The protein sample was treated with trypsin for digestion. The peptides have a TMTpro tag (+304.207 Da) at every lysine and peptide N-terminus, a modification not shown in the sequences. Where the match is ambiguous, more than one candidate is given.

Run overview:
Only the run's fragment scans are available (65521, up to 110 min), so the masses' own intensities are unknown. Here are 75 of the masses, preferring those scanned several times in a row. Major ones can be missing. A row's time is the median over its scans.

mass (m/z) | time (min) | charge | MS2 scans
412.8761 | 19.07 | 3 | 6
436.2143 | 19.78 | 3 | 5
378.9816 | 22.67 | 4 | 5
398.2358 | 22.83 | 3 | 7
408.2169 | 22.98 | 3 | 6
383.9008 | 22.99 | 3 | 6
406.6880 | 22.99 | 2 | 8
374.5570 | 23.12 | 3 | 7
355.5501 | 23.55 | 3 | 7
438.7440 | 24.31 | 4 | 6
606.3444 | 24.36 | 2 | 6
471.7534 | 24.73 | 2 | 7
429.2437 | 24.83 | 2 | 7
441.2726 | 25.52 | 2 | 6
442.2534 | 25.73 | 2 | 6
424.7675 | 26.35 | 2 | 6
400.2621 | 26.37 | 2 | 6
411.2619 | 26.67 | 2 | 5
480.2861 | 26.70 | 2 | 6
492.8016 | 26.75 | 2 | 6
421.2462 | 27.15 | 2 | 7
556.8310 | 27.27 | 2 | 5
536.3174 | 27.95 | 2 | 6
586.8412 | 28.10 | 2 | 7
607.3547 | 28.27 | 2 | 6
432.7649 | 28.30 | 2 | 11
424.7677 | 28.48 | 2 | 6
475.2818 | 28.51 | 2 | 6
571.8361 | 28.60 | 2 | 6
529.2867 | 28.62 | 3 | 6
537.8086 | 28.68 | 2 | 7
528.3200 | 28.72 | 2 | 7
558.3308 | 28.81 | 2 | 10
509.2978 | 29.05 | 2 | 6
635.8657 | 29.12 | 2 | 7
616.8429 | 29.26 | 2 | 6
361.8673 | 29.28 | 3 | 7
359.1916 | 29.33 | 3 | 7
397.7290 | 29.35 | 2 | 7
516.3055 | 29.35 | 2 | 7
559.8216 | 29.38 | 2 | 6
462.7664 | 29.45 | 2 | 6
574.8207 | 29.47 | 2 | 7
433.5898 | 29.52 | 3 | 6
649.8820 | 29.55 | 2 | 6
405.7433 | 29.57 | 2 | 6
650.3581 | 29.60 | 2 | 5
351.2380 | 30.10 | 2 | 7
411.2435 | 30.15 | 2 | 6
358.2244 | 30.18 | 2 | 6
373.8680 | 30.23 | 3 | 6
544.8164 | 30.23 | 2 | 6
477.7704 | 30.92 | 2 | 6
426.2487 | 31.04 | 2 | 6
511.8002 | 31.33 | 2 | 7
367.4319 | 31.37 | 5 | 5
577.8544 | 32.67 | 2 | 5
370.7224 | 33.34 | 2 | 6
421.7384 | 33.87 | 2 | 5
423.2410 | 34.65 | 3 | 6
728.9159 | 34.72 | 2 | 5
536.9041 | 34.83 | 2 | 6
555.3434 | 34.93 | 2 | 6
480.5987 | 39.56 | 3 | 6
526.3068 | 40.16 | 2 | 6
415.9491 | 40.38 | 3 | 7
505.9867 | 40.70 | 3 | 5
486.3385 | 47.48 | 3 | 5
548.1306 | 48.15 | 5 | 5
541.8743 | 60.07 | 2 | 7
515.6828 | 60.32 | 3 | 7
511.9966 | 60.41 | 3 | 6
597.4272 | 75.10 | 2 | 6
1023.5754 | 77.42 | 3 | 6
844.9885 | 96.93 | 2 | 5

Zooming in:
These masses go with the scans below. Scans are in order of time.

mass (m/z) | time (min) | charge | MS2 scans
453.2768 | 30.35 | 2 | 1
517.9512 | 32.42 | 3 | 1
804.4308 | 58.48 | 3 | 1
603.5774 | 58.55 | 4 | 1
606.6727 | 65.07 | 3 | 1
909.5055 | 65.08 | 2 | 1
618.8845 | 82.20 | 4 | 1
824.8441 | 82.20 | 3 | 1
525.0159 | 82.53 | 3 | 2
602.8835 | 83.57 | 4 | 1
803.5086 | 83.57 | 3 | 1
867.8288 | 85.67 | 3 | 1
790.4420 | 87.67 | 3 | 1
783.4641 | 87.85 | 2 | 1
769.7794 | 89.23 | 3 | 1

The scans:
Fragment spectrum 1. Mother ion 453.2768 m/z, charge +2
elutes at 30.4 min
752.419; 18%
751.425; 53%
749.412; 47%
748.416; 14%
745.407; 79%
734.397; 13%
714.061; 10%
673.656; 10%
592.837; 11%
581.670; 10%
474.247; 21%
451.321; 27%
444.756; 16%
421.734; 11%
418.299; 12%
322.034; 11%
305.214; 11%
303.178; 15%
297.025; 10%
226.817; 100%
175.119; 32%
Proposed peptides: no reliable match

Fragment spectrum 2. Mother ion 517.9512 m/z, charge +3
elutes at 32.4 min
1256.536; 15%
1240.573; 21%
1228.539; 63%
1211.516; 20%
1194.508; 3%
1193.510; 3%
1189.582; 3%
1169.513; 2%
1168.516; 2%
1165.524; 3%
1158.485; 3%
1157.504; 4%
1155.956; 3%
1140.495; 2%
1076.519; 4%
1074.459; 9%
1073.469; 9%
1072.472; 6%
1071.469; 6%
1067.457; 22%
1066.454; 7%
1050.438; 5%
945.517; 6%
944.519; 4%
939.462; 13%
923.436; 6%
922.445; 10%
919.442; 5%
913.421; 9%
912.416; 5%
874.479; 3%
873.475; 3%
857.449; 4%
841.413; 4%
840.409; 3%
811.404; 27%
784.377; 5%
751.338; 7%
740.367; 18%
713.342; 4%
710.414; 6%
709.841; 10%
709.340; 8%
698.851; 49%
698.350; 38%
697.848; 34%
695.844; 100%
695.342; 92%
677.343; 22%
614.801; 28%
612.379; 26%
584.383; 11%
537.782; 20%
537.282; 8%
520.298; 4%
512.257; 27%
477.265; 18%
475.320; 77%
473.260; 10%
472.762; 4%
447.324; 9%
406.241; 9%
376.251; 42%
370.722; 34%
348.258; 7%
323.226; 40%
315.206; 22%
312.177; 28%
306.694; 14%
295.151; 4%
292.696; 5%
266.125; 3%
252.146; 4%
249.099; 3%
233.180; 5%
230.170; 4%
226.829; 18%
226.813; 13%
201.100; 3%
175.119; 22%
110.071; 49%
Proposed peptides:
1. AVHQALDAEHR at M+1, 0.99
Identified fragments: 175.119 y1; 312.177 y2; 512.257 y4; 740.367 y6; 811.404 y7; 939.462 y8; 1076.519 y9; 376.251 b1; 475.320 b2; 612.379 b3; 306.694 b3^2; 370.722 b4^2; 406.241 b5^2; 520.298 b7^2; 295.151 y2-NH3; 922.445 y8-NH3; 348.258 a1; 447.324 a2; 584.383 a3; 110.071 Imm-H

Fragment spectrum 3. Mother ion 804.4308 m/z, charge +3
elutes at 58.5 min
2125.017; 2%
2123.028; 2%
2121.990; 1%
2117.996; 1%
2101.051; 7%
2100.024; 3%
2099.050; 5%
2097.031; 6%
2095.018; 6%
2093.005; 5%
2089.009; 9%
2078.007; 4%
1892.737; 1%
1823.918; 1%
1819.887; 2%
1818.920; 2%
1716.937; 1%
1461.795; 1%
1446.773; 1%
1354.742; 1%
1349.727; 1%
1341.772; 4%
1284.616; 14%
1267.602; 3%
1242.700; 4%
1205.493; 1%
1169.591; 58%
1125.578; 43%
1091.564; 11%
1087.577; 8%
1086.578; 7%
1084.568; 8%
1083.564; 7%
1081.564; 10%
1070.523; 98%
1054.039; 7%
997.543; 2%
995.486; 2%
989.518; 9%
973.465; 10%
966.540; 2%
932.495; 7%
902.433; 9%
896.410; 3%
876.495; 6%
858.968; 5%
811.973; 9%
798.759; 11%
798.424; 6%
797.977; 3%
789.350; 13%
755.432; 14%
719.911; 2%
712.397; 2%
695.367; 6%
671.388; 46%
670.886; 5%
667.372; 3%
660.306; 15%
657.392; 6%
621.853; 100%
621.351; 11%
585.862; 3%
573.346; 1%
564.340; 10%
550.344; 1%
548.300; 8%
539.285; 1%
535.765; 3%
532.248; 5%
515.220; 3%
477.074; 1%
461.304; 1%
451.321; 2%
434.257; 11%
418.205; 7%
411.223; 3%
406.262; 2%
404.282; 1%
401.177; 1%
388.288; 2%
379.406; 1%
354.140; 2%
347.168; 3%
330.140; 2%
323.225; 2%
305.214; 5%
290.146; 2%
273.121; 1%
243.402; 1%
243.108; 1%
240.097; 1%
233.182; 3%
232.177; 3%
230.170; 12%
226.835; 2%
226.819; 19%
Proposed peptides:
1. ENFKDVPAIEQNAGDR, 0.99
Identified fragments: 290.146 y2; 347.168 y3; 418.205 y4; 532.248 y5; 660.306 y6; 789.350 y7; 902.433 y8; 973.465 y9; 1070.523 y10; 535.765 y10^2; 1169.591 y11; 1284.616 y12; 1716.937 y13; 858.968 y13^2; 932.495 y14^2; 989.518 y15^2; 434.257 b1; 548.300 b2; 695.367 b3; 564.340 b4^2; 1242.700 b5; 621.853 b5^2; 1341.772 b6; 671.388 b6^2; 719.911 b7^2; 755.432 b8^2; 811.973 b9^2; 876.495 b10^2; 997.543 b12^2; 273.121 y2-NH3; 330.140 y3-NH3; 401.177 y4-NH3; 515.220 y5-NH3; 1267.602 y12-NH3; 406.262 a1; 667.372 a3; 798.424 precursor-H2O^3; 798.759 precursor-NH3^3; 243.108 int QN; 411.223 int PAIE; 539.285 int PAIEQ; 305.214 tag ion

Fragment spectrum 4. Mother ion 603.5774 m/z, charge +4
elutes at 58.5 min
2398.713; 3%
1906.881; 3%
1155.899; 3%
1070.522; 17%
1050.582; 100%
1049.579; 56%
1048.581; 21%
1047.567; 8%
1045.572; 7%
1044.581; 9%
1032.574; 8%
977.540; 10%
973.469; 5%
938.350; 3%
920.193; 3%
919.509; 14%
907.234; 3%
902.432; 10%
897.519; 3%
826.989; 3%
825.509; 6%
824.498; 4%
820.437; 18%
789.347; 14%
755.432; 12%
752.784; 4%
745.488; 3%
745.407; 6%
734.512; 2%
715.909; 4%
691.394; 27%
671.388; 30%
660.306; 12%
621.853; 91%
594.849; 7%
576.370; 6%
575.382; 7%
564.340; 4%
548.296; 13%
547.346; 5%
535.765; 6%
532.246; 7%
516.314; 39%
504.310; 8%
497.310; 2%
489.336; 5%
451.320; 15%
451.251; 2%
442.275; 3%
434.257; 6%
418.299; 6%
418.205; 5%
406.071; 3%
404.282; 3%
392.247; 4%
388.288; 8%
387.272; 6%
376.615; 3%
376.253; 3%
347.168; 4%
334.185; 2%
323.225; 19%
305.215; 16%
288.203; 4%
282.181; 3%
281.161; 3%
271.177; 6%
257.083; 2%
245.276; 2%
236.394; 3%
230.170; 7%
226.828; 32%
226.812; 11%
Same neutral mass as scan 3, in a different charge state and at about the same time. Shared peaks include that scan's y4, y5, y6, y7, y8, y9, y10 and y10^2.
Proposed peptides:
1. ENFKDVPAIEQNAGDR, 0.99
Identified fragments: 347.168 y3; 418.205 y4; 532.246 y5; 660.306 y6; 789.347 y7; 902.432 y8; 973.469 y9; 1070.522 y10; 535.765 y10^2; 434.257 b1; 548.296 b2; 564.340 b4^2; 621.853 b5^2; 671.388 b6^2; 755.432 b8^2; 282.181 int PAI; 305.215 tag ion
Probably mixed in: SAIDEVIR/2 at m/z 603.85, with 288.203 y2; 387.272 y3; 516.314 y4; 576.370 b3; 691.394 b4; 820.437 b5; 919.509 b6

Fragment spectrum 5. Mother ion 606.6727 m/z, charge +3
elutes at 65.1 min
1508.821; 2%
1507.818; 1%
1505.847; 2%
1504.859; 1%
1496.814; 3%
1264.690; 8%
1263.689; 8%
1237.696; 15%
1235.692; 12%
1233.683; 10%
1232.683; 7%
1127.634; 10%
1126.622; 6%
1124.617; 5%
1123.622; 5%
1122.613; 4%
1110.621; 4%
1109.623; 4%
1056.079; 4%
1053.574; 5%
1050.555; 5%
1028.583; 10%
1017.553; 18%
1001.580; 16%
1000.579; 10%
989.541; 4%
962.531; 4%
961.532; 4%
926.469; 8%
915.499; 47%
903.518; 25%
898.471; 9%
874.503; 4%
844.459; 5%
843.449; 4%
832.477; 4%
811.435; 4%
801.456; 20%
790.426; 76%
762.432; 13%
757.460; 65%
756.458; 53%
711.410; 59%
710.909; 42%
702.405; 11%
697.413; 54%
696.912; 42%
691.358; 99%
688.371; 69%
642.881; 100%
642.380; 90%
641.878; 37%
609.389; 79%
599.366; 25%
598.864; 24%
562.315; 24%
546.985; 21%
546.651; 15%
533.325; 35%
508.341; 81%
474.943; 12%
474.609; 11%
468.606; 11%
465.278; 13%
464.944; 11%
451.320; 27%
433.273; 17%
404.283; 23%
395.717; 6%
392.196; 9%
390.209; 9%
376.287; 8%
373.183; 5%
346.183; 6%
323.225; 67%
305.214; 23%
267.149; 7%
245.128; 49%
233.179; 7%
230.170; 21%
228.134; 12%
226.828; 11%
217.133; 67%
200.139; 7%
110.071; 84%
Proposed peptides:
1. QEEVINIANIQSR, 0.99
Identified fragments: 390.209 y3; 688.371 y6; 801.456 y7; 915.499 y8; 1028.583 y9; 433.273 b1; 562.315 b2; 691.358 b3; 790.426 b4; 903.518 b5; 1017.553 b6; 373.183 y3-NH3; 898.471 y8-NH3; 1110.621 y10-NH3; 762.432 a4; 305.214 tag ion

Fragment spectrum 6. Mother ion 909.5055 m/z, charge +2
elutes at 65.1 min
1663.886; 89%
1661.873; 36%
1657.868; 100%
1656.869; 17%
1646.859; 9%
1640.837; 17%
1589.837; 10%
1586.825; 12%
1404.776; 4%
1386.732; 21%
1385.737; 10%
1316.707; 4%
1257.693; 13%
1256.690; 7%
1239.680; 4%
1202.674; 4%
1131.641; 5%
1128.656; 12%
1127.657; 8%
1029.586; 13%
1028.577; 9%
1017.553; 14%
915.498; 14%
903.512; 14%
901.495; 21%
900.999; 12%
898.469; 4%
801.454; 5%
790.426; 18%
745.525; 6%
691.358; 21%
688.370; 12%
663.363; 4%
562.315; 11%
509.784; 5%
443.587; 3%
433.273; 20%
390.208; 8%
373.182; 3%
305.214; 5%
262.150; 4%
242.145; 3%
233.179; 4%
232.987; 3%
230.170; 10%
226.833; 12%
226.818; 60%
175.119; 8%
Same neutral mass as scan 5, at another charge and at about the same time. The peaks in common include scan 5's b4, b5, b6, y3, y6, y7, y8 and y9.
Proposed peptides:
1. QEEVINIANIQSR, 0.99
Identified fragments: 175.119 y1; 262.150 y2; 390.208 y3; 688.370 y6; 801.454 y7; 915.498 y8; 1028.577 y9; 1127.657 y10; 1256.690 y11; 1385.737 y12; 433.273 b1; 562.315 b2; 691.358 b3; 790.426 b4; 903.512 b5; 1017.553 b6; 373.182 y3-NH3; 898.469 y8-NH3; 1239.680 y11-NH3; 663.363 a3; 900.999 precursor-NH3^2; 305.214 tag ion; 901.495 precursor-NH3^2+i

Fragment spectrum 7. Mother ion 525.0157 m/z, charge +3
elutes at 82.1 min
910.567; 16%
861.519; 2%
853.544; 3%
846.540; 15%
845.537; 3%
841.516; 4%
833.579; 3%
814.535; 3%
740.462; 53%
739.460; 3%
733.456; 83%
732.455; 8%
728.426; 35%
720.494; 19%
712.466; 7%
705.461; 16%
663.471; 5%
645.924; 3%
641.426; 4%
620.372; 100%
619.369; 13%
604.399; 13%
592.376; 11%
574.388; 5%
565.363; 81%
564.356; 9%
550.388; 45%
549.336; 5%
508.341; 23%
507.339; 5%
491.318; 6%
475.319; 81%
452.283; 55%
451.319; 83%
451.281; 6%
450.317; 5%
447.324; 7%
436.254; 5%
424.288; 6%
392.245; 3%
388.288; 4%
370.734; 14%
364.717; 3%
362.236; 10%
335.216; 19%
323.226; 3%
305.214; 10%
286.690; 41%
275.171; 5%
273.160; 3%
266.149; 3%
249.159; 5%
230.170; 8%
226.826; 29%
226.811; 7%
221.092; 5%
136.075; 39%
Proposed peptides:
1. GLPPALGLVK, 0.99
Identified fragments: 451.319 y1; 550.388 y2; 663.471 y3; 720.494 y4; 833.579 y5; 362.236 b1; 475.319 b2; 740.462 b5; 853.544 b6; 910.567 b7; 447.324 a2; 712.466 a5; 266.149 int PPA; 436.254 int PPALG; 452.283 int PALGL; 305.214 tag ion
Probably mixed in: FPAIIYGGK/3 at m/z 525.33, with 508.341 y2; 549.336 b2; 565.363 y3; 620.372 b3; 728.426 y4; 733.456 b4; 846.540 b5

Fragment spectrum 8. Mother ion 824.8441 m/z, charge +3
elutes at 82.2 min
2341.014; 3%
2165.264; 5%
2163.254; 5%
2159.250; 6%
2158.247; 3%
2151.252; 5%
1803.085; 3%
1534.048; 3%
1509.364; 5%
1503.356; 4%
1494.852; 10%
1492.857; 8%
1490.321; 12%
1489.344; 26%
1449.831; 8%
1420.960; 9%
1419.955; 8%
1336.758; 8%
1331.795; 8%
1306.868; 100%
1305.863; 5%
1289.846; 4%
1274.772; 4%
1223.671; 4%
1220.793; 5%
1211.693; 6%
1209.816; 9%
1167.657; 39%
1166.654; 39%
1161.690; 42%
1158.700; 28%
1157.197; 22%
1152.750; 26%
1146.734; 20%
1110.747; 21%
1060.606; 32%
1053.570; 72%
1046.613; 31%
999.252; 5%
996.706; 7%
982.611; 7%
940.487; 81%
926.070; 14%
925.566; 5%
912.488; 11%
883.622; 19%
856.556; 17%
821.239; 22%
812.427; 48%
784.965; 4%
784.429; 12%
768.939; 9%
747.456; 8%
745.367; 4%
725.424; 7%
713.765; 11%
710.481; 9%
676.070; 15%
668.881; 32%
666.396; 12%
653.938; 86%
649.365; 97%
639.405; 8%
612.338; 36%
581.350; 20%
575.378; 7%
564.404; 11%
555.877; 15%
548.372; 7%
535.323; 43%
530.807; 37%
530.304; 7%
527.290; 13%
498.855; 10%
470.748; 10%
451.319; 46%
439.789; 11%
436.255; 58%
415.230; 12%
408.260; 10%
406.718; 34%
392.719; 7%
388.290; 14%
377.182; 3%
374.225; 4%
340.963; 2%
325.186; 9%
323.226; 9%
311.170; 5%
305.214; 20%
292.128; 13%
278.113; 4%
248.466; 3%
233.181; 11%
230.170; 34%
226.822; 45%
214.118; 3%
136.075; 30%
Proposed peptides:
1. MVNYQLIPVNLKK, 0.99
Identified fragments: 451.319 y1; 883.622 y2; 996.706 y3; 498.855 y3^2; 1110.747 y4; 555.877 y4^2; 1209.816 y5; 1306.868 y6; 653.938 y6^2; 1419.955 y7; 710.481 y7^2; 436.255 b1; 535.323 b2; 649.365 b3; 812.427 b4; 940.487 b5; 1053.570 b6; 1166.654 b7; 1289.846 y6-NH3; 408.260 a1; 784.429 a4; 912.488 a5; 214.118 int VN; 278.113 int NY; 292.128 int YQ; 311.170 int PVN; 377.182 int VNY; 856.556 int PVNLK; 136.075 Imm-Y; 305.214 tag ion; 1167.657 b7+i; 1420.960 y7+i

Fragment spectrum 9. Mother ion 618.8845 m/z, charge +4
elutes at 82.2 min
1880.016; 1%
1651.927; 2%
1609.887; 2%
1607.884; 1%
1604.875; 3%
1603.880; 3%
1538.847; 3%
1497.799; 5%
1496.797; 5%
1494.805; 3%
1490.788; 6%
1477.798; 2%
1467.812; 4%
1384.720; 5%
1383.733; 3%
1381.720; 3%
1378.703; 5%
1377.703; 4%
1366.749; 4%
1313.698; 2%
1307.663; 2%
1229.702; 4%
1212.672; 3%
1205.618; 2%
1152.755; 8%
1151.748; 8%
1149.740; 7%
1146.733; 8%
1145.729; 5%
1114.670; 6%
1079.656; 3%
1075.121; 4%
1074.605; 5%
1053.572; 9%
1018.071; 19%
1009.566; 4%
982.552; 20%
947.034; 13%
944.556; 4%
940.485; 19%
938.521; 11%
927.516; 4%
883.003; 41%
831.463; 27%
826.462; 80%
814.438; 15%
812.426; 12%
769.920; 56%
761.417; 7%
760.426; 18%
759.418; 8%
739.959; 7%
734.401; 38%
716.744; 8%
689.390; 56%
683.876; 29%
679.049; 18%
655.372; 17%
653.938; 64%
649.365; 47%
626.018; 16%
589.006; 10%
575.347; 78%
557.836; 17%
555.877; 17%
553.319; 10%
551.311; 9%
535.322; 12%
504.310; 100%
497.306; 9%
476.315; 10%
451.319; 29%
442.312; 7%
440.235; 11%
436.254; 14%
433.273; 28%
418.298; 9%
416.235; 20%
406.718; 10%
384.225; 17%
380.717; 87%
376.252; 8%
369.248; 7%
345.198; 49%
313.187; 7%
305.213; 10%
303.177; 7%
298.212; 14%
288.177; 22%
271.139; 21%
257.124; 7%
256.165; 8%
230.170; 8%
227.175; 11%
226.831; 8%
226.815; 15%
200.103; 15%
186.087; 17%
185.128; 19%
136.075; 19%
The same neutral mass as scan 8, at another charge and at about the same time. Shared peaks include scan 8's b2, b3, b4, b5, b6, y1, y4^2 and y6^2.
Proposed peptides:
1. MVNYQLIPVNLKK, 0.99
Identified fragments: 451.319 y1; 442.312 y2^2; 555.877 y4^2; 653.938 y6^2; 436.254 b1; 535.322 b2; 649.365 b3; 812.426 b4; 940.485 b5; 1053.572 b6; 136.075 Imm-Y; 305.213 tag ion
Probably mixed in: AGAANAALLAAQILATHDKELHQR/5 at m/z 619.16, with 303.177 y2; 433.273 b2; 440.235 y3; 504.310 b3; 553.319 y4; 575.347 b4; 689.390 b5; 760.426 b6; 831.463 b7; 1114.670 y6; 1366.749 y8; 1651.927 y11

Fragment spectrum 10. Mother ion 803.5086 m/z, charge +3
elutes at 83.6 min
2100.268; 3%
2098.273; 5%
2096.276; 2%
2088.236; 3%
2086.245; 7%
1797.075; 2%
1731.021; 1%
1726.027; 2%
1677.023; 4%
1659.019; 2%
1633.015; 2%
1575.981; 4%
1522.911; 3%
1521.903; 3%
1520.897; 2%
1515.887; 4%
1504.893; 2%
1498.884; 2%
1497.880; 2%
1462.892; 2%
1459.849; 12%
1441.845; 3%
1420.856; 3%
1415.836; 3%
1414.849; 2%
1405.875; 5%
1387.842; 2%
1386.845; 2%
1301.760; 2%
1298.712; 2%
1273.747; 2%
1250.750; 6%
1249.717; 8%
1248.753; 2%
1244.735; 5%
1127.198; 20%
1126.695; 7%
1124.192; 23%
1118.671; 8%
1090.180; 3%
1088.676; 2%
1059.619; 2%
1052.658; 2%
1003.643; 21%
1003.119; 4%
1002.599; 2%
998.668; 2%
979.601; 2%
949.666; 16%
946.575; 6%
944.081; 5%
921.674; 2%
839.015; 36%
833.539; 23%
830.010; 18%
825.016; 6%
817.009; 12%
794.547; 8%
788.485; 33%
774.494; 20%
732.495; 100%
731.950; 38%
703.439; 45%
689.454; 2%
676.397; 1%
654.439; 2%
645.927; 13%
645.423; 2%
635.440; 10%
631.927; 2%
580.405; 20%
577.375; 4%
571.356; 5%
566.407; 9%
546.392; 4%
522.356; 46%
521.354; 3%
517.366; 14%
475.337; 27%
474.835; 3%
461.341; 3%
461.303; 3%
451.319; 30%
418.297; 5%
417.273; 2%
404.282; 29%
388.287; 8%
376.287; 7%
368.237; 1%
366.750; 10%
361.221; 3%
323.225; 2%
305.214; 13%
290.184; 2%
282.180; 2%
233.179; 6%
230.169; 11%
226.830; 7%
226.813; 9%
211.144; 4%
Proposed peptides:
1. VIKPIMDGLTPIAK, 0.99
Identified fragments: 451.319 y1; 522.356 y2; 635.440 y3; 732.495 y4; 366.750 y4^2; 833.539 y5; 417.273 y5^2; 1003.643 y7; 1118.671 y8; 1249.717 y9; 1459.849 y11; 946.575 y12^2; 1003.119 y13^2; 404.282 b1; 517.366 b2; 949.666 b3; 475.337 b3^2; 580.405 b5^2; 645.927 b6^2; 1405.875 b7; 703.439 b7^2; 1462.892 b8; 731.950 b8^2; 1575.981 b9; 788.485 b9^2; 1677.023 b10; 839.015 b10^2; 944.081 b12^2; 979.601 b13^2; 1441.845 y11-H2O; 1659.019 b10-H2O; 830.010 b10-H2O^2; 376.287 a1; 921.674 a3; 211.144 int PI; 282.180 int PIA; 546.392 int IK; 305.214 tag ion

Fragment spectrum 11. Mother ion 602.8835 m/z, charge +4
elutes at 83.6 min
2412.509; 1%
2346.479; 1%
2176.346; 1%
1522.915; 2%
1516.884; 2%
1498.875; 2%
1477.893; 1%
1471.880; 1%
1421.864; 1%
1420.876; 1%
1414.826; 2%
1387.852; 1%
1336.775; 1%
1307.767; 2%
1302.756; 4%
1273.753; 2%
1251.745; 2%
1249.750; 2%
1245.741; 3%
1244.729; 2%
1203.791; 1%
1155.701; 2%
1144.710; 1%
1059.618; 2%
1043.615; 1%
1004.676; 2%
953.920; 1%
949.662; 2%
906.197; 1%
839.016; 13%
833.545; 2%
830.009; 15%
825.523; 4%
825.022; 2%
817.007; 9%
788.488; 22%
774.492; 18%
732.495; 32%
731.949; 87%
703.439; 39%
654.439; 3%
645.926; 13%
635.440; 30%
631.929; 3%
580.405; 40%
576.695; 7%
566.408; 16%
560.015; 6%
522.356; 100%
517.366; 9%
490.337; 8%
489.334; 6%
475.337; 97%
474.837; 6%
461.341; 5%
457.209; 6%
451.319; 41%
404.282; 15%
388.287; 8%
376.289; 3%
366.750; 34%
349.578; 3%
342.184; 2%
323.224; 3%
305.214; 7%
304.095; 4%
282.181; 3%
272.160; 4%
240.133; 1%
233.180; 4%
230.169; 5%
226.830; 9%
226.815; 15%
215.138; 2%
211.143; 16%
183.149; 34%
The same neutral mass as scan 10, in a different charge state and at about the same time. Recurring here: scan 10's b9^2, b10^2, y1, y2, y3, y4, y4^2 and y5.
Proposed peptides:
1. VIKPIMDGLTPIAK, 0.99
Identified fragments: 451.319 y1; 522.356 y2; 635.440 y3; 732.495 y4; 366.750 y4^2; 833.545 y5; 404.282 b1; 517.366 b2; 949.662 b3; 475.337 b3^2; 580.405 b5^2; 645.926 b6^2; 703.439 b7^2; 731.949 b8^2; 788.488 b9^2; 839.016 b10^2; 1387.852 b7-H2O; 830.009 b10-H2O^2; 376.289 a1; 183.149 int PI-CO; 211.143 int PI; 215.138 int LT; 272.160 int GLT; 282.181 int PIA; 304.095 int MDG; 342.184 int PIM; 457.209 int PIMD; 305.214 tag ion

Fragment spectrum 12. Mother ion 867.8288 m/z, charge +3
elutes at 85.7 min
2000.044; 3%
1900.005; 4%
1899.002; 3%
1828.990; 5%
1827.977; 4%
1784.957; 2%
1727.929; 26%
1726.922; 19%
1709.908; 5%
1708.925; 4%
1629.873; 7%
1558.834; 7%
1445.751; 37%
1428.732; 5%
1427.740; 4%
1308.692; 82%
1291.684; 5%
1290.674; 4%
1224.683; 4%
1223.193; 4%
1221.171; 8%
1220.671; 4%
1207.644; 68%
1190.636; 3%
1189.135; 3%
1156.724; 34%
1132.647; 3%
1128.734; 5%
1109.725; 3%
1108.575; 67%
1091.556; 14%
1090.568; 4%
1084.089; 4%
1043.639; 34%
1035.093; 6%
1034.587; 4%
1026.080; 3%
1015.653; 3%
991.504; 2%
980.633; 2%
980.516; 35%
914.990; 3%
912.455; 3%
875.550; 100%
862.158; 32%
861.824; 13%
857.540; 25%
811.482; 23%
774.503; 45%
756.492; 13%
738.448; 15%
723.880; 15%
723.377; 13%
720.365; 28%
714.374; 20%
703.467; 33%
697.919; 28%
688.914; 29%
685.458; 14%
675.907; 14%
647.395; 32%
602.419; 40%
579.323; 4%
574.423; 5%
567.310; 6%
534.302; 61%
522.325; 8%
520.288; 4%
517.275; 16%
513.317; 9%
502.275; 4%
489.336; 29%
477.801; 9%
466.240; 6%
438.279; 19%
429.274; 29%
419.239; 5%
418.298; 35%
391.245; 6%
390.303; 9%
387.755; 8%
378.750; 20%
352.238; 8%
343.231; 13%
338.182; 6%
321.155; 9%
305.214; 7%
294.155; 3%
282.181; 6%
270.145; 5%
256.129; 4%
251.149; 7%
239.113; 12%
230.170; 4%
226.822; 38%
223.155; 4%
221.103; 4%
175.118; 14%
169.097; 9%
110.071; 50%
Proposed peptides:
1. IALTATPALHTVQIFGEPVYR, 0.99
Identified fragments: 175.118 y1; 338.182 y2; 534.302 y4; 720.365 y6; 980.516 y8; 1108.575 y9; 1207.644 y10; 1308.692 y11; 1445.751 y12; 723.377 y12^2; 1558.834 y13; 1629.873 y14; 1726.922 y15; 1827.977 y16; 1899.002 y17; 2000.044 y18; 418.298 b1; 489.336 b2; 602.419 b3; 703.467 b4; 774.503 b5; 875.550 b6; 1043.639 b8; 1156.724 b9; 647.395 b10^2; 697.919 b11^2; 811.482 b13^2; 1034.587 b17^2; 1132.647 b19^2; 321.155 y2-NH3; 419.239 y3-H2O; 517.275 y4-NH3; 1090.568 y9-H2O; 1091.556 y9-NH3; 1290.674 y11-H2O; 1427.740 y12-H2O; 1428.732 y12-NH3; 714.374 y12-H2O^2; 1708.925 y15-H2O; 1709.908 y15-NH3; 1084.089 y20-NH3^2; 685.458 b4-H2O; 756.492 b5-H2O; 857.540 b6-H2O; 688.914 b11-H2O^2; 738.448 b12-H2O^2; 1026.080 b17-NH3^2; 390.303 a1; 574.423 a3; 1128.734 a9; 861.824 precursor-H2O^3; 862.158 precursor-NH3^3; 169.097 int PA; 221.103 int HT-H2O; 223.155 int LH-CO; 239.113 int HT; 251.149 int LH; 270.145 int ATP; 282.181 int PAL; 466.240 int HTVQ; 520.288 int PALHT; 110.071 Imm-H; 305.214 tag ion; 723.880 y12^2+i; 1035.093 b17^2+i; 1291.684 y11-H2O+i; 1727.929 y15+i; 1828.990 y16+i; 1900.005 y17+i

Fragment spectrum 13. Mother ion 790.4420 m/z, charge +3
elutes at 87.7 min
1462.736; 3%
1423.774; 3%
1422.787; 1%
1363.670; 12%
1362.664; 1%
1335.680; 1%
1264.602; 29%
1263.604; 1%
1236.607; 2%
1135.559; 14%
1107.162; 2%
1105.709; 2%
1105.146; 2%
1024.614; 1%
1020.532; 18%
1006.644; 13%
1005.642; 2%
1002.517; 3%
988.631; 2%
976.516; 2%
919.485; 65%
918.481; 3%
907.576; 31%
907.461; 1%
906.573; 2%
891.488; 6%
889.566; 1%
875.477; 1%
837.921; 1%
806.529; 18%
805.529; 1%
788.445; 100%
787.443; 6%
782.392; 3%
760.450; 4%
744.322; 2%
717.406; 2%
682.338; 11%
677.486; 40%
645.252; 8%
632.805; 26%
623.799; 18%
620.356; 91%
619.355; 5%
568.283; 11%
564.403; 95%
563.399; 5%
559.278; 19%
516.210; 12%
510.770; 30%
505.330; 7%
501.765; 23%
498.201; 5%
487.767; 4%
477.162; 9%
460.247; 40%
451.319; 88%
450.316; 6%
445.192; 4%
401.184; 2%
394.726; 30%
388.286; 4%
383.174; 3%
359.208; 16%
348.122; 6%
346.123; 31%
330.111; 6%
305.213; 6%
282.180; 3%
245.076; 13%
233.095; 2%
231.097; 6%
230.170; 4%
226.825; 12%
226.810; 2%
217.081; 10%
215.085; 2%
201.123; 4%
Proposed peptides:
1. SLDPAMTDEVVTEIIK, 0.99
Identified fragments: 451.319 y1; 564.403 y2; 677.486 y3; 806.529 y4; 907.576 y5; 1006.644 y6; 1105.709 y7; 875.477 y13^2; 505.330 b2; 620.356 b3; 717.406 b4; 788.445 b5; 919.485 b6; 1020.532 b7; 1135.559 b8; 1264.602 b9; 1363.670 b10; 1462.736 b11; 889.566 y5-H2O; 988.631 y6-H2O; 1002.517 b7-H2O; 760.450 a5; 891.488 a6; 1236.607 a9; 1335.680 a10; 201.123 int VT; 215.085 int MT-H2O; 217.081 int TD; 231.097 int TE; 233.095 int MT; 245.076 int DE; 330.111 int MTD-H2O; 346.123 int TDE; 348.122 int MTD; 401.184 int PAMT; 445.192 int TDEV; 477.162 int MTDE; 516.210 int PAMTD; 645.252 int PAMTDE; 305.213 tag ion

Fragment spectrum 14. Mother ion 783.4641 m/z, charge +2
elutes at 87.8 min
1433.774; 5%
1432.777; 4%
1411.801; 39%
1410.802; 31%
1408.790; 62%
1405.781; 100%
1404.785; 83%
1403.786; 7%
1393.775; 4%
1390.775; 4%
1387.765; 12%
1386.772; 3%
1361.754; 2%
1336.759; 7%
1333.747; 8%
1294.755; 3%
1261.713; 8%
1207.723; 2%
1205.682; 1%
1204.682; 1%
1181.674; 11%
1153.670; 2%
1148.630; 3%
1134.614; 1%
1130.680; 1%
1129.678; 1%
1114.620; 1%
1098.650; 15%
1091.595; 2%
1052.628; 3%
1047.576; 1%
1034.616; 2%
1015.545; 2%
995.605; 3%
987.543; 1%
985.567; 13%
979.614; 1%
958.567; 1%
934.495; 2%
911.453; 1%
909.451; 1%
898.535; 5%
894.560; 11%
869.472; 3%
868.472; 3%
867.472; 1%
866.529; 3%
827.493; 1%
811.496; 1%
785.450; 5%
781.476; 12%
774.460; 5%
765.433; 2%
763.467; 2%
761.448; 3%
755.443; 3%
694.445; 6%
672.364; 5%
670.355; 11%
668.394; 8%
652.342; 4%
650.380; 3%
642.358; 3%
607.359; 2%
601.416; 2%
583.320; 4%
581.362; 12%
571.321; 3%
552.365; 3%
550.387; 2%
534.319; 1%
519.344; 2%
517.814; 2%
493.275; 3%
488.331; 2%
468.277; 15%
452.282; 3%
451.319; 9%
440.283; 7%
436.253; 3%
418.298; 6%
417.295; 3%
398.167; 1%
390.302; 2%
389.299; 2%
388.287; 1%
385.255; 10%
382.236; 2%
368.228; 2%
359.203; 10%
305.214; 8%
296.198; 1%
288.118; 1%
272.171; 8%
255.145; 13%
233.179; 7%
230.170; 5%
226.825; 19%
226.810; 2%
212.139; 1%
Proposed peptides:
1. YLSLLTGELPR, 0.99
Identified fragments: 272.171 y2; 385.255 y3; 571.321 y5; 672.364 y6; 785.450 y7; 898.535 y8; 985.567 y9; 1098.650 y10; 468.277 b1; 581.362 b2; 668.394 b3; 781.476 b4; 894.560 b5; 995.605 b6; 1052.628 b7; 1181.674 b8; 1294.755 b9; 255.145 y2-NH3; 368.228 y3-NH3; 650.380 b3-H2O; 763.467 b4-H2O; 1034.616 b7-H2O; 440.283 a1; 1153.670 a8; 774.460 precursor-H2O^2; 288.118 int TGE; 305.214 tag ion

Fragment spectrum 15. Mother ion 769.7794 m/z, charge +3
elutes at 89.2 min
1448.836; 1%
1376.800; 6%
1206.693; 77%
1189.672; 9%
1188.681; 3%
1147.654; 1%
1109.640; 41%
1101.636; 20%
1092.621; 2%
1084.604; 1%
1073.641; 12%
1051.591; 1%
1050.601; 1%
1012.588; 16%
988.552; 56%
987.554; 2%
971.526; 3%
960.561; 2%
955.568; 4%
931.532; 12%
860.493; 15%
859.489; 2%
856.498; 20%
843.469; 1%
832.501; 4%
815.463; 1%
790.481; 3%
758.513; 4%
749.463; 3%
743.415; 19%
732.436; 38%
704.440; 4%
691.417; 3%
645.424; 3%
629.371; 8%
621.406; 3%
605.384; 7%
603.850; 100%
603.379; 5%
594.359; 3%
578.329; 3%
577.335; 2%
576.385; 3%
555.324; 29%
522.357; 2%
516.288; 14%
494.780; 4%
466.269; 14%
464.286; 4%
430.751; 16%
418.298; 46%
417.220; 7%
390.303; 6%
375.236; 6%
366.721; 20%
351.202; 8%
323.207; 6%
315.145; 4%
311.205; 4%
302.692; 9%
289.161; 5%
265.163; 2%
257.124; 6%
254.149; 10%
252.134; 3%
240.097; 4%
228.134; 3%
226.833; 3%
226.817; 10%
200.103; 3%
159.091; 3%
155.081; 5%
Proposed peptides:
1. LWQQAGLPPGVLNLVQGGR, 0.99
Identified fragments: 289.161 y3; 417.220 y4; 516.288 y5; 629.371 y6; 743.415 y7; 856.498 y8; 955.568 y9; 1012.588 y10; 1109.640 y11; 555.324 y11^2; 1206.693 y12; 603.850 y12^2; 1376.800 y14; 418.298 b1; 732.436 b3; 860.493 b4; 931.532 b5; 988.552 b6; 1101.636 b7; 1092.621 y11-NH3; 1189.672 y12-NH3; 843.469 b4-NH3; 971.526 b6-NH3; 1084.604 b7-NH3; 390.303 a1; 576.385 a2; 704.440 a3; 832.501 a4; 960.561 a6; 1073.641 a7; 155.081 int PG; 200.103 int QA; 228.134 int LN; 252.134 int PPG; 254.149 int PGV; 257.124 int QQ; 315.145 int WQ; 351.202 int PPGV; 464.286 int PPGVL; 578.329 int PPGVLN; 594.359 int PGVLNL; 159.091 Imm-W

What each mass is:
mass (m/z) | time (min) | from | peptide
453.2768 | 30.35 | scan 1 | unassigned
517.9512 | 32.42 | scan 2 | AVHQALDAEHR at M+1
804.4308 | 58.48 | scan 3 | ENFKDVPAIEQNAGDR
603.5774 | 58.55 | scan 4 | ENFKDVPAIEQNAGDR
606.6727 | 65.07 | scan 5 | QEEVINIANIQSR
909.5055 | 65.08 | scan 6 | QEEVINIANIQSR
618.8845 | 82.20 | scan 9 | MVNYQLIPVNLKK
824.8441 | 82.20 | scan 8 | MVNYQLIPVNLKK
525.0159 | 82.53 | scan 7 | GLPPALGLVK
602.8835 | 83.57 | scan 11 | VIKPIMDGLTPIAK
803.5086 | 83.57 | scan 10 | VIKPIMDGLTPIAK
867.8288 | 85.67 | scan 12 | IALTATPALHTVQIFGEPVYR
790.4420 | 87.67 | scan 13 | SLDPAMTDEVVTEIIK
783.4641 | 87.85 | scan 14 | YLSLLTGELPR
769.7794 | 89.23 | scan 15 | LWQQAGLPPGVLNLVQGGR